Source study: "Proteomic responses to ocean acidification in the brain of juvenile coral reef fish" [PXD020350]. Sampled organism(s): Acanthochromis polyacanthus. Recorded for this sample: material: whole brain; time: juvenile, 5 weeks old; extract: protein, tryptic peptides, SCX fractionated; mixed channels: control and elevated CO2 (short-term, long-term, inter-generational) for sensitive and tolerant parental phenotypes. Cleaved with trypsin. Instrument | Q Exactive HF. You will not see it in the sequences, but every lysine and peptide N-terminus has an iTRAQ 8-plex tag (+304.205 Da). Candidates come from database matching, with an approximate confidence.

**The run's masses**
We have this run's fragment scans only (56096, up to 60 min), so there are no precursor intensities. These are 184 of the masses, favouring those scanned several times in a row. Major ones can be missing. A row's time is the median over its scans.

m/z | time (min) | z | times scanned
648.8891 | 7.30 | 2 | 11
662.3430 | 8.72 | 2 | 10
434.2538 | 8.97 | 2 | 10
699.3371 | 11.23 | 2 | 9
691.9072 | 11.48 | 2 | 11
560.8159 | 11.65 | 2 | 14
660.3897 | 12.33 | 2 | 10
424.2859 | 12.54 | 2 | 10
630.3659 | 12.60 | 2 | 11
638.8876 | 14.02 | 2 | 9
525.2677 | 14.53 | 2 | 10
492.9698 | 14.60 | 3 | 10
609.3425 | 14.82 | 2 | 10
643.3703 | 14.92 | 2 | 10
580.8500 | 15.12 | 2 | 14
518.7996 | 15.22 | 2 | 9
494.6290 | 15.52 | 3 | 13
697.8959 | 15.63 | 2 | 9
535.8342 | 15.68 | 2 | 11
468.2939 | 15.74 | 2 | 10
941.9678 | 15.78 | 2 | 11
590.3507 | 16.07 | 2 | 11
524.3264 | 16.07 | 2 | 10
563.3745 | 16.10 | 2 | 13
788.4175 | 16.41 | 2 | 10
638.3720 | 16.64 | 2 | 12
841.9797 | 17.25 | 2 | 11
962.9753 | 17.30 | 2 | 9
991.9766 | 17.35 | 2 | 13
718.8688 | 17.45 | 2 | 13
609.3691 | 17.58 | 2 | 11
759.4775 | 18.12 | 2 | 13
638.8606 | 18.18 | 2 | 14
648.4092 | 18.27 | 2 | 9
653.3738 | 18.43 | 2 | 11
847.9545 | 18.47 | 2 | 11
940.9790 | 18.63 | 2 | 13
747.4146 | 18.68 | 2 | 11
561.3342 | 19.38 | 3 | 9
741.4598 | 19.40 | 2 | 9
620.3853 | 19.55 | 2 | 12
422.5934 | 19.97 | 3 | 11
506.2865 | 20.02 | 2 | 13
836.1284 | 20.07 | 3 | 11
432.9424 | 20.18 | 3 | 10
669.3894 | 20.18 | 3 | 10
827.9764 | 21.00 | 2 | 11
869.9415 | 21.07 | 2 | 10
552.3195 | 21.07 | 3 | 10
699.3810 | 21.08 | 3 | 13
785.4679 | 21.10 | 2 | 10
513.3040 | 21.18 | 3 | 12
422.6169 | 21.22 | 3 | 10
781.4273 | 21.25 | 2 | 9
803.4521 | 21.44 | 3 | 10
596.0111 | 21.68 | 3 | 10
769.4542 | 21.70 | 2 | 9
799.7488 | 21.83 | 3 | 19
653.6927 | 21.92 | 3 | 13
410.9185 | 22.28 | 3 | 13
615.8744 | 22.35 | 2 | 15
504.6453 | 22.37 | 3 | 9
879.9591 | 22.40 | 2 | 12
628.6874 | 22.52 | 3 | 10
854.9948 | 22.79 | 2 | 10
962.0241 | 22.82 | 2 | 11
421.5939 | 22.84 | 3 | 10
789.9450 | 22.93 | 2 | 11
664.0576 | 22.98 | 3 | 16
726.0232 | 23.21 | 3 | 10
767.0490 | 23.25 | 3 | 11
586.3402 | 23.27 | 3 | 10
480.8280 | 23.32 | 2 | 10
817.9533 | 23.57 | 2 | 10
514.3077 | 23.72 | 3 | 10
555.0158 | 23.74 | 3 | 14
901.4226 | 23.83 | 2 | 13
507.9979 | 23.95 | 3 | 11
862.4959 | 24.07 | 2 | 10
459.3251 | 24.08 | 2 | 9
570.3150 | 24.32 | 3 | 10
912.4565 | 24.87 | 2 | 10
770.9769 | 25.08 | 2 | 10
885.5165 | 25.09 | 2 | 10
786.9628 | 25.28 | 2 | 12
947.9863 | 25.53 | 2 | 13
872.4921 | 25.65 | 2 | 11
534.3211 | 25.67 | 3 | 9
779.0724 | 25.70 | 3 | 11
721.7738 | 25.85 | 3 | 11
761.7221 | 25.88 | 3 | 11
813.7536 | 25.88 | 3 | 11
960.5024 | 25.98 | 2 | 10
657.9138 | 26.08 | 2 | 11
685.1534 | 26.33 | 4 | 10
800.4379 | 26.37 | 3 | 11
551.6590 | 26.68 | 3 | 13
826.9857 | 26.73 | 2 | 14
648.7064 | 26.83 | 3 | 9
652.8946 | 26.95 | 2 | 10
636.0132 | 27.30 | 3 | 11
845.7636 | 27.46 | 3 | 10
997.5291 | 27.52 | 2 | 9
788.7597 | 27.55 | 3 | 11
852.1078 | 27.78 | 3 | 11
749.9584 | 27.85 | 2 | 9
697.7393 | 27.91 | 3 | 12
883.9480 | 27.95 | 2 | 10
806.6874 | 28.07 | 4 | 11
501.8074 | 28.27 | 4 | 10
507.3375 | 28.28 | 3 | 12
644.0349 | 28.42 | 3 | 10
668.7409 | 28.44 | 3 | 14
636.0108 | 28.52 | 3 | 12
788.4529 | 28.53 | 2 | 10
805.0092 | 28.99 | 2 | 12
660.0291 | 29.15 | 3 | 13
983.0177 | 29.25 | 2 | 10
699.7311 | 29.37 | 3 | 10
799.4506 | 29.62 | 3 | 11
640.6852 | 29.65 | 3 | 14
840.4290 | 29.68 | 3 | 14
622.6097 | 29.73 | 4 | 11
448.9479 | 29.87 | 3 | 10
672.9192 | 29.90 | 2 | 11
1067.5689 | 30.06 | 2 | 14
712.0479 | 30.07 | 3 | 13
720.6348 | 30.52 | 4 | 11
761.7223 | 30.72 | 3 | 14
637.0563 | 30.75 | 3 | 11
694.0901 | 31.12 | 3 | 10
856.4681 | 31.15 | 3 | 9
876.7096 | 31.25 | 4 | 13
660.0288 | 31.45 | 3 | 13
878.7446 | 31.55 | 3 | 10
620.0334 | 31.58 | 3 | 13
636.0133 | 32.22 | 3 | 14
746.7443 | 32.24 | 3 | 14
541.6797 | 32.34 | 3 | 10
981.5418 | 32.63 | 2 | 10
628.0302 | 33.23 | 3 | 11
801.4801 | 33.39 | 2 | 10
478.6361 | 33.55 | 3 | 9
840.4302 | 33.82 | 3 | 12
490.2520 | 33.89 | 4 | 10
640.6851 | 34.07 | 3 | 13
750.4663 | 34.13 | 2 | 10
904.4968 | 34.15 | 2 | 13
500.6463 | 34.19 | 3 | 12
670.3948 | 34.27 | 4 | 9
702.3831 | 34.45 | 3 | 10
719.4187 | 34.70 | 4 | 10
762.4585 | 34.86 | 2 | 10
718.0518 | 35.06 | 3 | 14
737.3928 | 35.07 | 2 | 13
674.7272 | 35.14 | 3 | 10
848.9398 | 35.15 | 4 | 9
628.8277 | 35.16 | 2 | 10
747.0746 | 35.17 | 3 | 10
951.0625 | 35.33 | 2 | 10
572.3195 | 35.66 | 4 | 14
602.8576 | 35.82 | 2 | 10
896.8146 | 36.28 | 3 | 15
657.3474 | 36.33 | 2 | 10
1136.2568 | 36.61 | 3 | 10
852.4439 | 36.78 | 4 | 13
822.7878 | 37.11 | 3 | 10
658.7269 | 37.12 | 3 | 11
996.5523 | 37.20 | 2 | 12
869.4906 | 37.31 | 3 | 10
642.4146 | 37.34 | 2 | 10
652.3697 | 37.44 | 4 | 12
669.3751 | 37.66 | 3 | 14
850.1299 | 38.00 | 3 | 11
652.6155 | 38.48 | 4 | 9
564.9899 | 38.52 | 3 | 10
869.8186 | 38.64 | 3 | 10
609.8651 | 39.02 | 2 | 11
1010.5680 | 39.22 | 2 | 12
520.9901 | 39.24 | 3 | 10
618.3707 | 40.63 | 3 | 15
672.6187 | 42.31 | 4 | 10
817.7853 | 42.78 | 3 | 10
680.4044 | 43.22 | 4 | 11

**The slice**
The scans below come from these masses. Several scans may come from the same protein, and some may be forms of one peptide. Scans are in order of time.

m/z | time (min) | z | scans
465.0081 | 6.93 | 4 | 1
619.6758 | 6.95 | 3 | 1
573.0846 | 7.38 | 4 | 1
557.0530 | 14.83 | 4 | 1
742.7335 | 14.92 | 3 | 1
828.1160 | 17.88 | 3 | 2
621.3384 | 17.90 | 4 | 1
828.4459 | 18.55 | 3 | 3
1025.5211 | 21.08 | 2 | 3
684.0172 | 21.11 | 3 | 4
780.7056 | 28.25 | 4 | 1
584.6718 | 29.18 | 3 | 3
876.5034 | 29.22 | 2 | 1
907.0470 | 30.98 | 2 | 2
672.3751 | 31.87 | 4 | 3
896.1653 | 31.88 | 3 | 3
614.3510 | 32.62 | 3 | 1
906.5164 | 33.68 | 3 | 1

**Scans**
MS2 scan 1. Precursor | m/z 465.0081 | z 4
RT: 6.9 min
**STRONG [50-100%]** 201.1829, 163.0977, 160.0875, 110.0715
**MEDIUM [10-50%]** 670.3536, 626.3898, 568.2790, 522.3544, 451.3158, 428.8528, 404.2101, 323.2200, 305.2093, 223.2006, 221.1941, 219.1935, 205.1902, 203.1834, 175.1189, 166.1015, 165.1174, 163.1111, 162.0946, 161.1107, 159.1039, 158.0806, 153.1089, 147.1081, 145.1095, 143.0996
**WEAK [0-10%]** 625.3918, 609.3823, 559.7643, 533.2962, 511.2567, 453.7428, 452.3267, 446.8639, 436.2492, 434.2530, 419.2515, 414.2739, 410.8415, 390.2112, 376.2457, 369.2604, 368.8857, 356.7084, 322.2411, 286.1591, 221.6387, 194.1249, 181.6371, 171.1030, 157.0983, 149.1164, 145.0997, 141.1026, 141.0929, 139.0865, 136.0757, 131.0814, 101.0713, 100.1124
Shortlist:
* NNHHVDNISAK - 99%
Explained peaks: 110.0715 -> immonium H; 305.2093 -> tag ion; 404.2101 -> b4++; 419.2515 -> b1; 451.3158 -> y1; 453.7428 -> b5++; 511.2567 -> b6++; 522.3544 -> y2; 533.2962 -> b2; 559.7643 -> b7-NH3++; 568.2790 -> b7++; 609.3823 -> y3; 670.3536 -> b3

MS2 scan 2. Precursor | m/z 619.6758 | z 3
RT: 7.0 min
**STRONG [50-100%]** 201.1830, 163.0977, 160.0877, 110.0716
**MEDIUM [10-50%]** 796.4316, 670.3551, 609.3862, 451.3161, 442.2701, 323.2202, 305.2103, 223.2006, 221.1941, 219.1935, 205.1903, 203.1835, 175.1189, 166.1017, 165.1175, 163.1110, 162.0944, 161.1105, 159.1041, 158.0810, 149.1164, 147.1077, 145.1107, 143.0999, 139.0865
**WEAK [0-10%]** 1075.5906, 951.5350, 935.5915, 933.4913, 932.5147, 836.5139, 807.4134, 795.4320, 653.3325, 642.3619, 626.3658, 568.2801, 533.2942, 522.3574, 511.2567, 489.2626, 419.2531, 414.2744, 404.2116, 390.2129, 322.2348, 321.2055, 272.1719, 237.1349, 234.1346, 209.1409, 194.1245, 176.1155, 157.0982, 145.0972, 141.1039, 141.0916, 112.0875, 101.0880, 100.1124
Same neutral mass as scan 1, at another charge and at about the same time. Shared peaks include that scan's b2, b3, b4++, b6++, b7++, y1, y2 and y3.
Shortlist:
* NNHHVDNISAK - 99%
Explained peaks: 110.0716 -> immonium H; 305.2103 -> tag ion; 404.2116 -> b4++; 419.2531 -> b1; 451.3161 -> y1; 511.2567 -> b6++; 522.3574 -> y2; 533.2942 -> b2; 568.2801 -> b7++; 609.3862 -> y3; 642.3619 -> a3; 653.3325 -> b3-NH3; 670.3551 -> b3; 807.4134 -> b4; 836.5139 -> y5; 951.5350 -> y6

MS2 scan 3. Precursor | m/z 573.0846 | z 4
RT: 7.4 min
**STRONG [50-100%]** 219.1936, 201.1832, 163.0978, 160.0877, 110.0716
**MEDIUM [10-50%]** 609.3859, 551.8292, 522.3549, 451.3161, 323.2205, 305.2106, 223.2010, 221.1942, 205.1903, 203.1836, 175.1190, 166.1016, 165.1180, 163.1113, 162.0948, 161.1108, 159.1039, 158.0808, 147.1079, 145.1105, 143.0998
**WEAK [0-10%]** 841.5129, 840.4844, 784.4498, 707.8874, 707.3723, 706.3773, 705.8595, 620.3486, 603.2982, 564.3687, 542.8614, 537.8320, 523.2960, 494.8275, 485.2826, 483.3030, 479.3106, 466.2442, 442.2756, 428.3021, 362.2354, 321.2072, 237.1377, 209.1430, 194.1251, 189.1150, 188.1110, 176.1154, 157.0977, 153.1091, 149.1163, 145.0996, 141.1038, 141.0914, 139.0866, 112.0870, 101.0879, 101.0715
Relative to scan 2, this peptide measures about 432.30 Da heavier. The peaks in common include that scan's y1, y2 and y3.
Shortlist:
* KNNHHVDNISAK - 90%
Explained peaks: 110.0716 -> immonium H; 305.2106 -> tag ion; 451.3161 -> y1; 483.3030 -> b3++; 485.2826 -> b7+++; 522.3549 -> y2; 523.2960 -> b8+++; 551.8292 -> b4++; 609.3859 -> y3

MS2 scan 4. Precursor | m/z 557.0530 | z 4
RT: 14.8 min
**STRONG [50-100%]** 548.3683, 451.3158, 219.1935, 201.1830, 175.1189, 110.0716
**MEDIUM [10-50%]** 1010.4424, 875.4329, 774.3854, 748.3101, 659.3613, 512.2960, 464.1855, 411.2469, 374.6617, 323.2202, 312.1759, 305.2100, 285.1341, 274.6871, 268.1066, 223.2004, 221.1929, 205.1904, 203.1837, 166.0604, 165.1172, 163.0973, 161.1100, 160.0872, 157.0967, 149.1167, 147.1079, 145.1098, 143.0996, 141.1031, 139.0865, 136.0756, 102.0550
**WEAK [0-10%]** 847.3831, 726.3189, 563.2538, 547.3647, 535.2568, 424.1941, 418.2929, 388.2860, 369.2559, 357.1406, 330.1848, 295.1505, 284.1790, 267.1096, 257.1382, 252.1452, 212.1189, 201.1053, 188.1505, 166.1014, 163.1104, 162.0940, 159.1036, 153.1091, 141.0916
Shortlist:
* KHEAFETDFTVHR - 99%
Explained peaks: 102.0550 -> immonium E; 110.0716 -> immonium H; 175.1189 -> y1; 295.1505 -> y2-NH3; 305.2100 -> tag ion; 312.1759 -> y2; 330.1848 -> y5++; 369.2559 -> b1++; 411.2469 -> y3; 512.2960 -> y4; 659.3613 -> y5; 774.3854 -> y6; 875.4329 -> y7

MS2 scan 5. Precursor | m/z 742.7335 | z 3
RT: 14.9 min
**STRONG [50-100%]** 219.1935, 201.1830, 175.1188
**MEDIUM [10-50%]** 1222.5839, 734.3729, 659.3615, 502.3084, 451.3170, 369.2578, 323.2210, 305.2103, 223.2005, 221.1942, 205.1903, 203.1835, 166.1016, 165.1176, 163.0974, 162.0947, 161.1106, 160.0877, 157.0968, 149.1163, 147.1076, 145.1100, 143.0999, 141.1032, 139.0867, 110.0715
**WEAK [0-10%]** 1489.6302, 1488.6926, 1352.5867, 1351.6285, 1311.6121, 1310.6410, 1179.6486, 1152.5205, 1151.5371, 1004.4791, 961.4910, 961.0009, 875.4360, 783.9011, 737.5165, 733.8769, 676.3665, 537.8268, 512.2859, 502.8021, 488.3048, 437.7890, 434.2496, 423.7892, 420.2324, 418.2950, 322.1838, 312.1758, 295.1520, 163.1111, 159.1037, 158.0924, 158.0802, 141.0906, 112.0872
Shortlist:
* KHEAFETDFTVHR selected as M+1 - 99%
Explained peaks: 110.0715 -> immonium H; 112.0872 -> immonium R-NH3; 158.0924 -> y1-NH3; 175.1188 -> y1; 295.1520 -> y2-NH3; 305.2103 -> tag ion; 312.1758 -> y2; 369.2578 -> b1++; 437.7890 -> b2++; 502.3084 -> b3++; 512.2859 -> y4; 537.8268 -> b4++; 659.3615 -> y5; 737.5165 -> b1; 875.4360 -> y7; 1004.4791 -> y8; 1151.5371 -> y9; 1222.5839 -> y10; 1351.6285 -> y11; 1488.6926 -> y12

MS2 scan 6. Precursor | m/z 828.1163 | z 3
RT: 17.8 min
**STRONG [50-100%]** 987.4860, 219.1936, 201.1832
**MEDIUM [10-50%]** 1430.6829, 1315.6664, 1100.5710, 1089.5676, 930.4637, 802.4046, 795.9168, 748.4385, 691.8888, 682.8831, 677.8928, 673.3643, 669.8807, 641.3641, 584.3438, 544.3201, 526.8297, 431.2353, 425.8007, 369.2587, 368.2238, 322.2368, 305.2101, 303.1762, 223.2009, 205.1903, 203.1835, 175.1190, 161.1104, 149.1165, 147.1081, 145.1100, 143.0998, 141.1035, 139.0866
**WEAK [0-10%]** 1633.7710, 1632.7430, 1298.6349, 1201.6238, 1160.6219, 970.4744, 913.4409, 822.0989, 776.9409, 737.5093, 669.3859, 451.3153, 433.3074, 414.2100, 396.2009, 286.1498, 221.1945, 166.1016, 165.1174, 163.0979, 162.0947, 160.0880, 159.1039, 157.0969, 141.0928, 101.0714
Shortlist:
* KLSDDNTIGQEEIQQR - 99%
Explained peaks: 101.0714 -> immonium Q; 175.1190 -> y1; 286.1498 -> y2-NH3; 303.1762 -> y2; 305.2101 -> tag ion; 369.2587 -> b1++; 414.2100 -> y3-NH3; 425.8007 -> b2++; 431.2353 -> y3; 526.8297 -> b4++; 544.3201 -> y4; 584.3438 -> b5++; 641.3641 -> b6++; 673.3643 -> y5; 682.8831 -> b7-H2O++; 691.8888 -> b7++; 737.5093 -> b1; 748.4385 -> b8++; 776.9409 -> b9++; 802.4046 -> y6; 913.4409 -> y7-NH3; 930.4637 -> y7; 987.4860 -> y8; 1100.5710 -> y9; 1201.6238 -> y10; 1298.6349 -> y11-NH3; 1315.6664 -> y11; 1430.6829 -> y12; 1632.7430 -> y14

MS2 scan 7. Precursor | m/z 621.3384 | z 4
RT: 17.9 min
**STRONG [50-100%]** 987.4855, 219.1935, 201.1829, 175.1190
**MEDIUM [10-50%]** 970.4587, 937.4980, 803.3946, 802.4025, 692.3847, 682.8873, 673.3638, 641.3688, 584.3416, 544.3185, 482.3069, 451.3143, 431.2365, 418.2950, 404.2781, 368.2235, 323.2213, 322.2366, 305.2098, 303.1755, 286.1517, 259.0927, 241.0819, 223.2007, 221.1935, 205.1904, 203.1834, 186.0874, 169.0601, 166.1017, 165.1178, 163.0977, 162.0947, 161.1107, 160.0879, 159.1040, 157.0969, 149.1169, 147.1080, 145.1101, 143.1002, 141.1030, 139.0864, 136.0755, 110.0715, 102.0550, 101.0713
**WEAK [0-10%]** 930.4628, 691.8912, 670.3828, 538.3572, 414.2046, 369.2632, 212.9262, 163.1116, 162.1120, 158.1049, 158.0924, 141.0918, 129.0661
Same neutral mass as scan 6, at another charge and at about the same time. Shared peaks include that scan's y1, y2, y3, y4, y5, y6, y7 and y8.
Shortlist:
* KLSDDNTIGQEEIQQR - 99%
Explained peaks: 101.0713 -> immonium Q; 102.0550 -> immonium E; 158.0924 -> y1-NH3; 175.1190 -> y1; 286.1517 -> y2-NH3; 303.1755 -> y2; 369.2632 -> b1++; 414.2046 -> y3-NH3; 431.2365 -> y3; 544.3185 -> y4; 584.3416 -> b5++; 641.3688 -> b6++; 673.3638 -> y5; 682.8873 -> b7-H2O++; 691.8912 -> b7++; 802.4025 -> y6; 930.4628 -> y7; 970.4587 -> y8-NH3; 987.4855 -> y8

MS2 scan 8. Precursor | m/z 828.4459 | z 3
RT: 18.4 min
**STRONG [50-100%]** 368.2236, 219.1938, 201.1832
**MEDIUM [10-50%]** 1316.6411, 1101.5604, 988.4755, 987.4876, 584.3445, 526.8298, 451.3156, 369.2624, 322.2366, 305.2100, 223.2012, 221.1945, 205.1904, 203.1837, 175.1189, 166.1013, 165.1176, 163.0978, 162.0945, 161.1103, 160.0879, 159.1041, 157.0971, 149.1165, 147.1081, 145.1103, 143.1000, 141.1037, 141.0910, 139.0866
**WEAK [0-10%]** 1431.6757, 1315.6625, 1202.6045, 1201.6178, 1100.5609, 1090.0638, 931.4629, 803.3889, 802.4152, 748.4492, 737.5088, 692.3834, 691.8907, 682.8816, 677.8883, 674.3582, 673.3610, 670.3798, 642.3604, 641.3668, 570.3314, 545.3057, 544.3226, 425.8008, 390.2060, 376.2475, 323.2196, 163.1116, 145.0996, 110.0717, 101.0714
Against scan 6, this peptide measures about 0.99 Da heavier. The peaks in common include that scan's b1, b1++, b2++, b4++, b5++, b6++, b7++ and y1. Moved by the same mass: scan 6's y4 to 545.3057, y5 to 674.3582, y6 to 803.3889, y7 to 931.4629, y8 to 988.4755.
Shortlist:
* KLSDDNTIGQEEIQQ(+0.98)R - 55%
* KLSDDNTIGQEEIQ(+0.98)QR - 25%
* KLSDDNTIGQ(+0.98)EEIQQR - 15%
Localization is not certain.
Explained peaks for the first candidate: 101.0714 -> immonium Q; 175.1189 -> y1; 305.2100 -> tag ion; 369.2624 -> b1++; 425.8008 -> b2++; 526.8298 -> b4++; 545.3057 -> y4; 584.3445 -> b5++; 641.3668 -> b6++; 674.3582 -> y5; 682.8816 -> b7-H2O++; 691.8907 -> b7++; 737.5088 -> b1; 803.3889 -> y6; 931.4629 -> y7; 988.4755 -> y8; 1101.5604 -> y9; 1202.6045 -> y10; 1316.6411 -> y11; 1431.6757 -> y12

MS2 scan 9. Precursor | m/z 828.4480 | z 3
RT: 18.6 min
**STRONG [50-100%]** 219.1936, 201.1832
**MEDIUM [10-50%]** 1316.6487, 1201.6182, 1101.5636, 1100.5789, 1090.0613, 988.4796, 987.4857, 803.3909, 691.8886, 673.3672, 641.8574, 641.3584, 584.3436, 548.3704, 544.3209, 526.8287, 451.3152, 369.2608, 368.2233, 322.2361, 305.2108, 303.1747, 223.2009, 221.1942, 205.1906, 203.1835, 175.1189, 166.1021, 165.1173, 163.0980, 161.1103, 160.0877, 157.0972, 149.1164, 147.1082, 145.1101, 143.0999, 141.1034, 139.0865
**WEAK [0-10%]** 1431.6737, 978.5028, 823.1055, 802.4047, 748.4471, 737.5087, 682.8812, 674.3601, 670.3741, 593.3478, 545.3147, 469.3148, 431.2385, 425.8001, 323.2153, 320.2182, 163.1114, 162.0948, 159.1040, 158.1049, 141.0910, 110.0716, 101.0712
Against scan 6, the neutral mass is about 1.00 Da heavier. Shared peaks include that scan's y2, y3, y4, y5, y6, y8, y9 and y10. Moved by the same mass, divided by the ion's charge: that scan's b6++ to 641.8574, y11 to 1316.6487, y12 to 1431.6737.
Shortlist:
* KLSDDN(+0.98)TIGQEEIQQR - 98%
Explained peaks: 101.0712 -> immonium Q; 175.1189 -> y1; 303.1747 -> y2; 305.2108 -> tag ion; 369.2608 -> b1++; 425.8001 -> b2++; 431.2385 -> y3; 469.3148 -> b3++; 526.8287 -> b4++; 544.3209 -> y4; 584.3436 -> b5++; 641.8574 -> b6++; 673.3672 -> y5; 737.5087 -> b1; 802.4047 -> y6; 987.4857 -> y8; 1100.5789 -> y9; 1201.6182 -> y10; 1316.6487 -> y11; 1431.6737 -> y12

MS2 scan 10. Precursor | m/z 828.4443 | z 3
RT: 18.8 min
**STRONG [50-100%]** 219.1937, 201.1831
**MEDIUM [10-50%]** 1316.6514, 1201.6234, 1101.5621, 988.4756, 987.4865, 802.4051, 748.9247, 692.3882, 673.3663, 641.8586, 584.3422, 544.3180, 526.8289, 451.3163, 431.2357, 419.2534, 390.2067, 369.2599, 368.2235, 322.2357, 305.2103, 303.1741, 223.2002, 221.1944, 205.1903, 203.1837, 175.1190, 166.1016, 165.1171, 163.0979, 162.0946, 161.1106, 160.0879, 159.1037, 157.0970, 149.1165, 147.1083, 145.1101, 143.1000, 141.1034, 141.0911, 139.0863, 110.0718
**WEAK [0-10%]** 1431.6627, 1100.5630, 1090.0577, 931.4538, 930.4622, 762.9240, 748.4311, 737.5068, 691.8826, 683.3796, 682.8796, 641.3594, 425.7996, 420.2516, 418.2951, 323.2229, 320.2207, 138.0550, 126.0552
Same precursor as scan 9 and at about the same time. The peaks in common include that scan's y4, y5, y6, y8, y9, y10, y11 and y12.
Shortlist:
* KLSDDN(+0.98)TIGQEEIQQR - 98%
Explained peaks: 175.1190 -> y1; 303.1741 -> y2; 305.2103 -> tag ion; 369.2599 -> b1++; 425.7996 -> b2++; 431.2357 -> y3; 526.8289 -> b4++; 544.3180 -> y4; 584.3422 -> b5++; 641.8586 -> b6++; 673.3663 -> y5; 683.3796 -> b7-H2O++; 692.3882 -> b7++; 737.5068 -> b1; 748.9247 -> b8++; 802.4051 -> y6; 930.4622 -> y7; 987.4865 -> y8; 1100.5630 -> y9; 1201.6234 -> y10; 1316.6514 -> y11; 1431.6627 -> y12

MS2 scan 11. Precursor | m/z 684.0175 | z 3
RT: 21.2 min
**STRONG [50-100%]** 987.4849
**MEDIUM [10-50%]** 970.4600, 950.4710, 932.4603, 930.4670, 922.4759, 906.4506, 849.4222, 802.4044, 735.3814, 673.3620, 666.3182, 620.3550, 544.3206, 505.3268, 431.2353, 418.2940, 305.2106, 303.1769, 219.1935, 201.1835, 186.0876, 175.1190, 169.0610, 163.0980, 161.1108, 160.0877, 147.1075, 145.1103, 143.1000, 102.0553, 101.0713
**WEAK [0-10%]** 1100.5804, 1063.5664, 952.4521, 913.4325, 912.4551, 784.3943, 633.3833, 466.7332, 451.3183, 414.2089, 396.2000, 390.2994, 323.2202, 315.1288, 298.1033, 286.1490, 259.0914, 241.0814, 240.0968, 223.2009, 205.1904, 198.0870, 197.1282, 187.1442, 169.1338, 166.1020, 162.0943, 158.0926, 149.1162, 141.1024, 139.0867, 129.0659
Compared with scan 7, the neutral mass is about 432.29 Da lighter. Recurring here: scan 7's y1, y2, y3, y4, y5, y6, y7 and y8.
Shortlist:
* LSDDNTIGQEEIQQR - 99%
Explained peaks: 101.0713 -> immonium Q; 102.0553 -> immonium E; 158.0926 -> y1-NH3; 175.1190 -> y1; 186.0876 -> GQ internal; 241.0814 -> EE-H2O internal; 259.0914 -> EE internal; 286.1490 -> y2-NH3; 303.1769 -> y2; 305.2106 -> tag ion; 315.1288 -> GQE internal; 390.2994 -> a1; 414.2089 -> y3-NH3; 418.2940 -> b1; 431.2353 -> y3; 505.3268 -> b2; 544.3206 -> y4; 620.3550 -> b3; 673.3620 -> y5; 735.3814 -> b4; 784.3943 -> y6-H2O; 802.4044 -> y6; 849.4222 -> b5; 912.4551 -> y7-H2O; 913.4325 -> y7-NH3; 922.4759 -> a6; 930.4670 -> y7; 932.4603 -> b6-H2O; 950.4710 -> b6; 970.4600 -> y8-NH3; 987.4849 -> y8

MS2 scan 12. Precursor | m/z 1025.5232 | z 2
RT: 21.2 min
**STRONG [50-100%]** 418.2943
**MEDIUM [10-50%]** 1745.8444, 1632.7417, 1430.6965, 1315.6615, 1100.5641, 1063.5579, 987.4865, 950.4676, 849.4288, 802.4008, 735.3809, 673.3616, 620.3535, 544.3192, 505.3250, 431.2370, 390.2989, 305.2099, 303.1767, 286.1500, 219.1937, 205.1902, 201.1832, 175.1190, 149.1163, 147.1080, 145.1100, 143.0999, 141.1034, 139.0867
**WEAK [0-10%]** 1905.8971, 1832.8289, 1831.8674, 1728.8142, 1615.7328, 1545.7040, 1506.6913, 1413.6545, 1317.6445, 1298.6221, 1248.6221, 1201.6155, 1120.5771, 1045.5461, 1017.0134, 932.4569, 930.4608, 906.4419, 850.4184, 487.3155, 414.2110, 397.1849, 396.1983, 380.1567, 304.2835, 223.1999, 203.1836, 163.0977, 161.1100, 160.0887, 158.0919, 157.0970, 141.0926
The same neutral mass as scan 11, at another charge and at about the same time. Recurring here: scan 11's y1, y2, y3, y4, y5, y6, y7 and y8.
Shortlist:
* LSDDNTIGQEEIQQR - 99%
Explained peaks: 158.0919 -> y1-NH3; 175.1190 -> y1; 286.1500 -> y2-NH3; 303.1767 -> y2; 305.2099 -> tag ion; 390.2989 -> a1; 414.2110 -> y3-NH3; 418.2943 -> b1; 431.2370 -> y3; 487.3155 -> b2-H2O; 505.3250 -> b2; 544.3192 -> y4; 620.3535 -> b3; 673.3616 -> y5; 735.3809 -> b4; 802.4008 -> y6; 849.4288 -> b5; 930.4608 -> y7; 932.4569 -> b6-H2O; 950.4676 -> b6; 987.4865 -> y8; 1017.0134 -> parent-NH3++; 1045.5461 -> b7-H2O; 1063.5579 -> b7; 1100.5641 -> y9; 1120.5771 -> b8; 1201.6155 -> y10; 1248.6221 -> b9; 1298.6221 -> y11-NH3; 1315.6615 -> y11; 1413.6545 -> y12-NH3; 1430.6965 -> y12; 1545.7040 -> y13; 1615.7328 -> y14-NH3; 1632.7417 -> y14

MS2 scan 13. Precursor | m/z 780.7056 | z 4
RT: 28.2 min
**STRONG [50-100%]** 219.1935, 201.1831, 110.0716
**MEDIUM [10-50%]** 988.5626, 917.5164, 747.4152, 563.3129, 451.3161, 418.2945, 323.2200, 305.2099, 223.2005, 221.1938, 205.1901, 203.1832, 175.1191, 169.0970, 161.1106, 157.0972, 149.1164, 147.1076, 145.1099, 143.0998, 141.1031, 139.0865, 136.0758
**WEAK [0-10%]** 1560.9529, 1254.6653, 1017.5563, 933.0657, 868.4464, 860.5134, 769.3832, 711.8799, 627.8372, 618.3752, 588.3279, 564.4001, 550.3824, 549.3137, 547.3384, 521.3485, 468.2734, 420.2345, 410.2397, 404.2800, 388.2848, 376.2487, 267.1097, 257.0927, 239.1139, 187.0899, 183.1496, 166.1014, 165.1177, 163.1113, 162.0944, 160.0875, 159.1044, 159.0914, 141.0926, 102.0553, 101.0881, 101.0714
Shortlist:
* LEAELGAHEPAIQSVLDTGKK selected as M+1 - 99%
Explained peaks: 101.0714 -> immonium Q; 102.0553 -> immonium E; 110.0716 -> immonium H; 305.2099 -> tag ion; 410.2397 -> PAIQ internal; 418.2945 -> b1; 451.3161 -> y1; 521.3485 -> y4++; 547.3384 -> b2; 563.3129 -> b8++; 618.3752 -> b3; 627.8372 -> b9++; 711.8799 -> b11++; 747.4152 -> b4; 860.5134 -> b5; 917.5164 -> b6; 933.0657 -> y12++; 988.5626 -> b7; 1254.6653 -> b9

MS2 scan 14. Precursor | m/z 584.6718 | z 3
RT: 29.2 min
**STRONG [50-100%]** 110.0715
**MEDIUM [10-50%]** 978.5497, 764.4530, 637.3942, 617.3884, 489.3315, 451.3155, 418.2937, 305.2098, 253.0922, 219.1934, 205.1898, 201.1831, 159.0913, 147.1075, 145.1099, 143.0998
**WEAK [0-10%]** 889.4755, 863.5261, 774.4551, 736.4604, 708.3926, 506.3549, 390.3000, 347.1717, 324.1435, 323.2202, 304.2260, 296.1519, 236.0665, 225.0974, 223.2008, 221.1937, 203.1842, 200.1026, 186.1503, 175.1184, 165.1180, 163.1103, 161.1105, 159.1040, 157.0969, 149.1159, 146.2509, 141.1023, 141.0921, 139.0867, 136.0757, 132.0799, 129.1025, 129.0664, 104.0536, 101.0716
Shortlist:
* LAQFVDHWK - 99%
Explained peaks: 101.0716 -> immonium Q; 110.0715 -> immonium H; 159.0913 -> immonium W; 200.1026 -> AQ internal; 225.0974 -> DH-CO internal; 253.0922 -> DH internal; 305.2098 -> tag ion; 324.1435 -> HW internal; 347.1717 -> AQF internal; 390.3000 -> a1; 418.2937 -> b1; 451.3155 -> y1; 489.3315 -> b2; 617.3884 -> b3; 637.3942 -> y2; 736.4604 -> a4; 764.4530 -> b4; 774.4551 -> y3; 863.5261 -> b5; 889.4755 -> y4; 978.5497 -> b6

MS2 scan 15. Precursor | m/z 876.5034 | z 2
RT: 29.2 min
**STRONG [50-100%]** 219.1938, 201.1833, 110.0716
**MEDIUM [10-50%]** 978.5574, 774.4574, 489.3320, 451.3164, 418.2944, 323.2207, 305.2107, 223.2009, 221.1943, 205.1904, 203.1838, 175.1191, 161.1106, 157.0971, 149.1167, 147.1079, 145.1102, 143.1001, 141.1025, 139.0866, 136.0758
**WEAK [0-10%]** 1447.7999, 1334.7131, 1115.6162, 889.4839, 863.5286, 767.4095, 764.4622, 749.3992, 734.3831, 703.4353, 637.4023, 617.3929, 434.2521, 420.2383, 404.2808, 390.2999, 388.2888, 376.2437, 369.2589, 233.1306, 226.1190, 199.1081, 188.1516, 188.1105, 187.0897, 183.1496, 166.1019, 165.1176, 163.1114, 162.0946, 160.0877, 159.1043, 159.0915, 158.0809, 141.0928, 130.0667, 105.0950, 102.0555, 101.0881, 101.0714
Same neutral mass as scan 14, in a different charge state and at about the same time. Recurring here: scan 14's b3, b4, b5, b6, y1, y2, y3 and y4.
Shortlist:
* LAQFVDHWK - 99%
Explained peaks: 101.0714 -> immonium Q; 110.0716 -> immonium H; 159.0915 -> immonium W; 305.2107 -> tag ion; 390.2999 -> a1; 418.2944 -> b1; 451.3164 -> y1; 489.3320 -> b2; 617.3929 -> b3; 637.4023 -> y2; 764.4622 -> b4; 774.4574 -> y3; 863.5286 -> b5; 889.4839 -> y4; 978.5574 -> b6; 1115.6162 -> b7; 1334.7131 -> y8

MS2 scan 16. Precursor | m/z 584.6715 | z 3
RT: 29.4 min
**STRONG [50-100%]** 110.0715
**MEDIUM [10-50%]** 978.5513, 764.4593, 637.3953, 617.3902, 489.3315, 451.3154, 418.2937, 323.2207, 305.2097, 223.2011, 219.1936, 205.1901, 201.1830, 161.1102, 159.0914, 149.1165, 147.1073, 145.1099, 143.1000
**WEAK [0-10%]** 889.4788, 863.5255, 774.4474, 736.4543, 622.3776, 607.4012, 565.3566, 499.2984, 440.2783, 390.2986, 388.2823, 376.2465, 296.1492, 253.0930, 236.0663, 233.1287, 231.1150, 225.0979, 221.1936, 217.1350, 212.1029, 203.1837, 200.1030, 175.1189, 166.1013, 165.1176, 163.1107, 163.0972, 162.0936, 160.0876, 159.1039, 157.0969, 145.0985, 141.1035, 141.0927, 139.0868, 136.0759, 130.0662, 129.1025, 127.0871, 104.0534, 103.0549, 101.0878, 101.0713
Same neutral mass as scan 15, in a different charge state and at about the same time. Shared peaks include that scan's b3, b4, b5, b6, y1, y2, y3 and y4.
Shortlist:
* LAQFVDHWK - 99%
Explained peaks: 101.0713 -> immonium Q; 110.0715 -> immonium H; 159.0914 -> immonium W; 200.1030 -> AQ internal; 225.0979 -> DH-CO internal; 253.0930 -> DH internal; 305.2097 -> tag ion; 390.2986 -> a1; 418.2937 -> b1; 451.3154 -> y1; 489.3315 -> b2; 617.3902 -> b3; 637.3953 -> y2; 764.4593 -> b4; 774.4474 -> y3; 863.5255 -> b5; 889.4788 -> y4; 978.5513 -> b6

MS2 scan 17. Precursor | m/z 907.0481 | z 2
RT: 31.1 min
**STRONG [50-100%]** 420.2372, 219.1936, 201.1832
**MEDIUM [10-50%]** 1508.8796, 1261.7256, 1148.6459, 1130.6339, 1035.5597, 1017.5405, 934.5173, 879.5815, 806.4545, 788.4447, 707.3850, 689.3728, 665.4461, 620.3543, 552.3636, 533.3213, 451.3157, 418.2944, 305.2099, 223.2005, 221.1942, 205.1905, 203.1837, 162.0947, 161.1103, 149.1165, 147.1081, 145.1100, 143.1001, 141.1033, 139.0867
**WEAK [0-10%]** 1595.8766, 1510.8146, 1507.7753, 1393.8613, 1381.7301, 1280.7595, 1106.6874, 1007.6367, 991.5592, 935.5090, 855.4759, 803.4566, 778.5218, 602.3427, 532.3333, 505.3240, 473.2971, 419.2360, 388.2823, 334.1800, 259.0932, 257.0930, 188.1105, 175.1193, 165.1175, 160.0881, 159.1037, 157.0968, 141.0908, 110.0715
Shortlist:
* DLSSVQTLLTK - 99%
Explained peaks: 305.2099 -> tag ion; 420.2372 -> b1; 451.3157 -> y1; 505.3240 -> a2; 533.3213 -> b2; 552.3636 -> y2; 602.3427 -> b3-H2O; 620.3543 -> b3; 665.4461 -> y3; 689.3728 -> b4-H2O; 707.3850 -> b4; 778.5218 -> y4; 788.4447 -> b5-H2O; 806.4545 -> b5; 879.5815 -> y5; 934.5173 -> b6; 1007.6367 -> y6; 1017.5405 -> b7-H2O; 1035.5597 -> b7; 1130.6339 -> b8-H2O; 1148.6459 -> b8; 1261.7256 -> b9; 1280.7595 -> y9; 1393.8613 -> y10

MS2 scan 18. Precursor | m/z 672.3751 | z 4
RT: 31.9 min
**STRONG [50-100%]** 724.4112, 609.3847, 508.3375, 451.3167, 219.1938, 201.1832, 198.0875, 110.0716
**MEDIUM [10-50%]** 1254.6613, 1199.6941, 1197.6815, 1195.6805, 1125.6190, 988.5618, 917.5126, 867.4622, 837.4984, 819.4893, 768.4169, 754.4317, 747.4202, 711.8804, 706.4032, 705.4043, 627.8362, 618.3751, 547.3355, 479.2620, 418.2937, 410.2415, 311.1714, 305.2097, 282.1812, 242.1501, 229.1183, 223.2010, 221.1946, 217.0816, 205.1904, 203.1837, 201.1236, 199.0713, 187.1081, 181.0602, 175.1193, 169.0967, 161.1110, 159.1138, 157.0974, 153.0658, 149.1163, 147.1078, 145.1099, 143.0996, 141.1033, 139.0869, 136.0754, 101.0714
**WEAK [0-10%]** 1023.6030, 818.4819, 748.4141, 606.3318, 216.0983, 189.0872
Shortlist:
* LEAELGAHEPAIQSVLDTGK - 99%
Explained peaks: 101.0714 -> immonium Q; 110.0716 -> immonium H; 141.1033 -> PA-CO internal; 159.1138 -> SV-CO internal; 169.0967 -> PA internal; 187.1081 -> SV internal; 189.0872 -> DT-CO internal; 198.0875 -> QS-H2O internal; 199.0713 -> DT-H2O internal; 201.1236 -> LD-CO internal; 216.0983 -> QS internal; 217.0816 -> DT internal; 229.1183 -> LD internal; 242.1501 -> IQ internal; 282.1812 -> PAI internal; 305.2097 -> tag ion; 410.2415 -> y5-H2O++; 418.2937 -> b1; 451.3167 -> y1; 508.3375 -> y2; 547.3355 -> b2; 609.3847 -> y3; 618.3751 -> b3; 627.8362 -> b9++; 706.4032 -> y4-H2O; 711.8804 -> b11++; 724.4112 -> y4; 747.4202 -> b4; 768.4169 -> b12++; 819.4893 -> y5-H2O; 837.4984 -> y5; 867.4622 -> b14-NH3++; 917.5126 -> b6; 988.5618 -> b7; 1023.6030 -> y7; 1125.6190 -> b8; 1254.6613 -> b9

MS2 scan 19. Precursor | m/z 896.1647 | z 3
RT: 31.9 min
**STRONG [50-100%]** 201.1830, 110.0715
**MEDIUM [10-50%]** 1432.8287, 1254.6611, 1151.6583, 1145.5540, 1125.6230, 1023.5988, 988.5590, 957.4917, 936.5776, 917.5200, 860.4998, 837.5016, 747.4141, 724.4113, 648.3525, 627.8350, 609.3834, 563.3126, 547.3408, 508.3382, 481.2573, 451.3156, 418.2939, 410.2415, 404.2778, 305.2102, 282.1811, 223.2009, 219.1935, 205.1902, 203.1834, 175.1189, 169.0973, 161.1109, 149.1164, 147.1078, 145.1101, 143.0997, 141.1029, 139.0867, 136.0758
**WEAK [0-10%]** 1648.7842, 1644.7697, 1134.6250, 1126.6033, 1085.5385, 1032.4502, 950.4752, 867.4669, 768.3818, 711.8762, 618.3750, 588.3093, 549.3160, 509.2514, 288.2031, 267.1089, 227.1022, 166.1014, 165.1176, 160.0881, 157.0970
The same neutral mass as scan 18, at another charge and at about the same time. Shared peaks include scan 18's b9++, b11++, y1, y2, y3, y4, y5 and y7.
Shortlist:
* LEAELGAHEPAIQSVLDTGK - 99%
Explained peaks: 110.0715 -> immonium H; 141.1029 -> PA-CO internal; 169.0973 -> PA internal; 227.1022 -> EP internal; 267.1089 -> HE internal; 282.1811 -> PAI internal; 305.2102 -> tag ion; 410.2415 -> y5-H2O++; 418.2939 -> b1; 451.3156 -> y1; 508.3382 -> y2; 547.3408 -> b2; 563.3126 -> b8++; 609.3834 -> y3; 618.3750 -> b3; 627.8350 -> b9++; 711.8762 -> b11++; 724.4113 -> y4; 747.4141 -> b4; 837.5016 -> y5; 860.4998 -> b5; 867.4669 -> b14-NH3++; 917.5200 -> b6; 936.5776 -> y6; 988.5590 -> b7; 1023.5988 -> y7; 1125.6230 -> b8; 1126.6033 -> y19-NH3++; 1134.6250 -> y8-NH3; 1151.6583 -> y8; 1254.6611 -> b9; 1432.8287 -> y11

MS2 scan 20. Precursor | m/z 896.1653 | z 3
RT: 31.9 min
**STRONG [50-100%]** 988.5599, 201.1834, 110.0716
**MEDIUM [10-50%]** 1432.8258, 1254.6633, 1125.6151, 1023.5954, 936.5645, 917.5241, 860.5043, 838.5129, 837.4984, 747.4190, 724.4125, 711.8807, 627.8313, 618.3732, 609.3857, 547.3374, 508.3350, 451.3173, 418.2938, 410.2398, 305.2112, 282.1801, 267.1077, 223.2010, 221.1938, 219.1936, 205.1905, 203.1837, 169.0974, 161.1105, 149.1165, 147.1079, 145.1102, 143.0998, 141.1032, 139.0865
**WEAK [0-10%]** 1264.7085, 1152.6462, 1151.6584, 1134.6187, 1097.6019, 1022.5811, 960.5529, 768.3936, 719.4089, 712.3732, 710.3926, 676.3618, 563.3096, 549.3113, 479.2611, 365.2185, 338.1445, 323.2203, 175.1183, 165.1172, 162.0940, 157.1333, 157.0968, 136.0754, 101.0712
The same precursor as scan 19 and at about the same time. Recurring here: that scan's y2, y3, y4, y5, y6, y7, y8 and y11.
Shortlist:
* LEAELGAHEPAIQSVLDTGK - 99%
Explained peaks: 101.0712 -> immonium Q; 110.0716 -> immonium H; 141.1032 -> PA-CO internal; 169.0974 -> PA internal; 267.1077 -> HE internal; 282.1801 -> PAI internal; 305.2112 -> tag ion; 338.1445 -> AHE internal; 410.2398 -> y5-H2O++; 418.2938 -> b1; 451.3173 -> y1; 508.3350 -> y2; 547.3374 -> b2; 563.3096 -> b8++; 609.3857 -> y3; 618.3732 -> b3; 627.8313 -> b9++; 676.3618 -> b10++; 711.8807 -> b11++; 724.4125 -> y4; 747.4190 -> b4; 837.4984 -> y5; 860.5043 -> b5; 917.5241 -> b6; 936.5645 -> y6; 988.5599 -> b7; 1023.5954 -> y7; 1125.6151 -> b8; 1134.6187 -> y8-NH3; 1151.6584 -> y8; 1254.6633 -> b9; 1432.8258 -> y11

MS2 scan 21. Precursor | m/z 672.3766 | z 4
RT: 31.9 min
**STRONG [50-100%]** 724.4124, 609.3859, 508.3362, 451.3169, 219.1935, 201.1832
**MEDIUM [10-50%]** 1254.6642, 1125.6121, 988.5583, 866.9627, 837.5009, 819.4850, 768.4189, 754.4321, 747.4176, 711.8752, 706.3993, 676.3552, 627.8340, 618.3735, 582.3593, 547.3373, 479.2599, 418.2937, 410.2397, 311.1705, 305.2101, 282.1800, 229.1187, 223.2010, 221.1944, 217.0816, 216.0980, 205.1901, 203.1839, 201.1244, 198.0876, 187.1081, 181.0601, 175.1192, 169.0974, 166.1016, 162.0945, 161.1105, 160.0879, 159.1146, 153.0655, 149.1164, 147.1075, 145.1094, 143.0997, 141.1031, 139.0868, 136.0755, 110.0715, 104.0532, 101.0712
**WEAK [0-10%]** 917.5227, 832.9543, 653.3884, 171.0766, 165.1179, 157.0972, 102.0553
The same neutral mass as scan 20, at another charge and at about the same time. The peaks in common include scan 20's b9++, b10++, b11++, y1, y2, y3, y4 and y5.
Shortlist:
* LEAELGAHEPAIQSVLDTGK - 99%
Explained peaks: 101.0712 -> immonium Q; 102.0553 -> immonium E; 110.0715 -> immonium H; 141.1031 -> PA-CO internal; 169.0974 -> PA internal; 187.1081 -> SV internal; 198.0876 -> QS-H2O internal; 201.1244 -> LD-CO internal; 216.0980 -> QS internal; 217.0816 -> DT internal; 229.1187 -> LD internal; 282.1800 -> PAI internal; 305.2101 -> tag ion; 410.2397 -> PAIQ internal; 418.2937 -> b1; 451.3169 -> y1; 508.3362 -> y2; 547.3373 -> b2; 609.3859 -> y3; 618.3735 -> b3; 627.8340 -> b9++; 676.3552 -> b10++; 706.3993 -> y4-H2O; 711.8752 -> b11++; 724.4124 -> y4; 747.4176 -> b4; 768.4189 -> b12++; 819.4850 -> y5-H2O; 837.5009 -> y5; 866.9627 -> b14-H2O++; 917.5227 -> b6; 988.5583 -> b7; 1125.6121 -> b8; 1254.6642 -> b9

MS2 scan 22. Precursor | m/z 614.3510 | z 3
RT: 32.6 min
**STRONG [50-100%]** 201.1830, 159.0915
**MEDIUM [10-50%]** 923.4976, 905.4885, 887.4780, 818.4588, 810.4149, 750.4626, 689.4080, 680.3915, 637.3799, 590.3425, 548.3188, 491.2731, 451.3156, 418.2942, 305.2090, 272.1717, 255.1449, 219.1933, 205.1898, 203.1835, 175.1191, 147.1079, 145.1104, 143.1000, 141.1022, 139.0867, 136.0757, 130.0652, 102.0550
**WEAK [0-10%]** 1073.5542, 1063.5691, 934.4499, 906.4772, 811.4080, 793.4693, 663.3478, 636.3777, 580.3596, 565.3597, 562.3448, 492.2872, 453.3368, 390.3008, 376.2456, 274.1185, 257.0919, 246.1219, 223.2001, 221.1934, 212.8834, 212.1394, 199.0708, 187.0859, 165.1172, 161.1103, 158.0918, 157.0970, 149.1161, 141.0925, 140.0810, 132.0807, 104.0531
Shortlist:
* ADVVESWIGEK - 90%
Explained peaks: 102.0550 -> immonium E; 159.0915 -> immonium W; 305.2090 -> tag ion; 376.2456 -> b1; 451.3156 -> y1; 491.2731 -> b2; 562.3448 -> a3; 580.3596 -> y2; 590.3425 -> b3; 637.3799 -> y3; 689.4080 -> b4; 750.4626 -> y4; 818.4588 -> b5; 887.4780 -> b6-H2O; 905.4885 -> b6; 1073.5542 -> b7-H2O

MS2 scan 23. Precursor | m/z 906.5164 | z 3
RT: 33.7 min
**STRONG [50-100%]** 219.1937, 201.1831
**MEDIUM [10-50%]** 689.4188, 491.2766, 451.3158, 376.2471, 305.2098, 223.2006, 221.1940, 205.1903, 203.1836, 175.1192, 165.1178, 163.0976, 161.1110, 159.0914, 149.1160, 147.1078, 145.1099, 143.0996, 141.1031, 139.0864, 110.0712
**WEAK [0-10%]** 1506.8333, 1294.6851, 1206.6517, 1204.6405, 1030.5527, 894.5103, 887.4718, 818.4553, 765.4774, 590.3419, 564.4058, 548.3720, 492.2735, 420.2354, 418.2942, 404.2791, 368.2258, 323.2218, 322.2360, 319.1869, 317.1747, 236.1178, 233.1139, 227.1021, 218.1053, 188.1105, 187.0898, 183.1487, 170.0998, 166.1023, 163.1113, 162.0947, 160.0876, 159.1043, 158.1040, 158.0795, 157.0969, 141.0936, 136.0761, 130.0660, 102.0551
Shortlist:
* ADVVESWIGEKENSLK selected as M+1 - 99%
Explained peaks: 102.0551 -> immonium E; 159.0914 -> immonium W; 305.2098 -> tag ion; 376.2471 -> b1; 451.3158 -> y1; 491.2766 -> b2; 564.4058 -> y2; 590.3419 -> b3; 689.4188 -> b4; 765.4774 -> y4; 818.4553 -> b5; 887.4718 -> b6-H2O; 894.5103 -> y5; 1204.6405 -> b8

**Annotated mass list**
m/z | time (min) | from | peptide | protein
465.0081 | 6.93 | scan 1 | NNHHVDNISAK | Spectrin alpha chain, non-erythrocytic 1 (A0A3Q1EVZ1)
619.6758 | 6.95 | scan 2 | NNHHVDNISAK | Spectrin alpha chain, non-erythrocytic 1 (A0A3Q1EVZ1)
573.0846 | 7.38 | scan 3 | KNNHHVDNISAK | Spectrin alpha chain, non-erythrocytic 1 (A0A3Q1EVZ1)
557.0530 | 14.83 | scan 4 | KHEAFETDFTVHR | Spectrin alpha chain, non-erythrocytic 1 (A0A3Q1EVZ1)
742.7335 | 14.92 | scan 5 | KHEAFETDFTVHR selected as M+1 | Spectrin alpha chain, non-erythrocytic 1 (A0A3Q1EVZ1)
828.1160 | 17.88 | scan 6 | KLSDDNTIGQEEIQQR | Spectrin alpha chain, non-erythrocytic 1 (A0A3Q1EVZ1)
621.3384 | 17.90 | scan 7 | KLSDDNTIGQEEIQQR | Spectrin alpha chain, non-erythrocytic 1 (A0A3Q1EVZ1)
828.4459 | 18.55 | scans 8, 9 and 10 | KLSDDN(+0.98)TIGQEEIQQR | Spectrin alpha chain, non-erythrocytic 1 (A0A3Q1EVZ1)
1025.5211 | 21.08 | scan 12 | LSDDNTIGQEEIQQR | Spectrin alpha chain, non-erythrocytic 1 (A0A3Q1EVZ1)
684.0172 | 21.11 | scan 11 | LSDDNTIGQEEIQQR | Spectrin alpha chain, non-erythrocytic 1 (A0A3Q1EVZ1)
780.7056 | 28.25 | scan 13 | LEAELGAHEPAIQSVLDTGKK selected as M+1 | Spectrin alpha chain, non-erythrocytic 1 (A0A3Q1EVZ1)
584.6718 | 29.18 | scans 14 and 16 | LAQFVDHWK | Spectrin alpha chain, non-erythrocytic 1 (A0A3Q1EVZ1)
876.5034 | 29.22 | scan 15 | LAQFVDHWK | Spectrin alpha chain, non-erythrocytic 1 (A0A3Q1EVZ1)
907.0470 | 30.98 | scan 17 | DLSSVQTLLTK | Spectrin alpha chain, non-erythrocytic 1 (A0A3Q1EVZ1)
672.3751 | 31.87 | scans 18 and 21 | LEAELGAHEPAIQSVLDTGK | Spectrin alpha chain, non-erythrocytic 1 (A0A3Q1EVZ1)
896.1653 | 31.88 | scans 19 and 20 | LEAELGAHEPAIQSVLDTGK | Spectrin alpha chain, non-erythrocytic 1 (A0A3Q1EVZ1)
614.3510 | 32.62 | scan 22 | ADVVESWIGEK | Spectrin alpha chain, non-erythrocytic 1 (A0A3Q1EVZ1)
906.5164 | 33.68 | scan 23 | ADVVESWIGEKENSLK selected as M+1 | Spectrin alpha chain, non-erythrocytic 1 (A0A3Q1EVZ1)

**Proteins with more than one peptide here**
- Scans 1, 2, 3, 4, 5, 6, 7, 8, 9, 10, 11, 12, 13, 14, 15, 16, 17, 18, 19, 20, 21, 22 and 23: 11 peptides of Spectrin alpha chain, non-erythrocytic 1 (A0A3Q1EVZ1). These scans cover residues 1691-1735, 1793-1805, 1821-1832, 1867-1882 and 1889-1899 of its 2348 residues.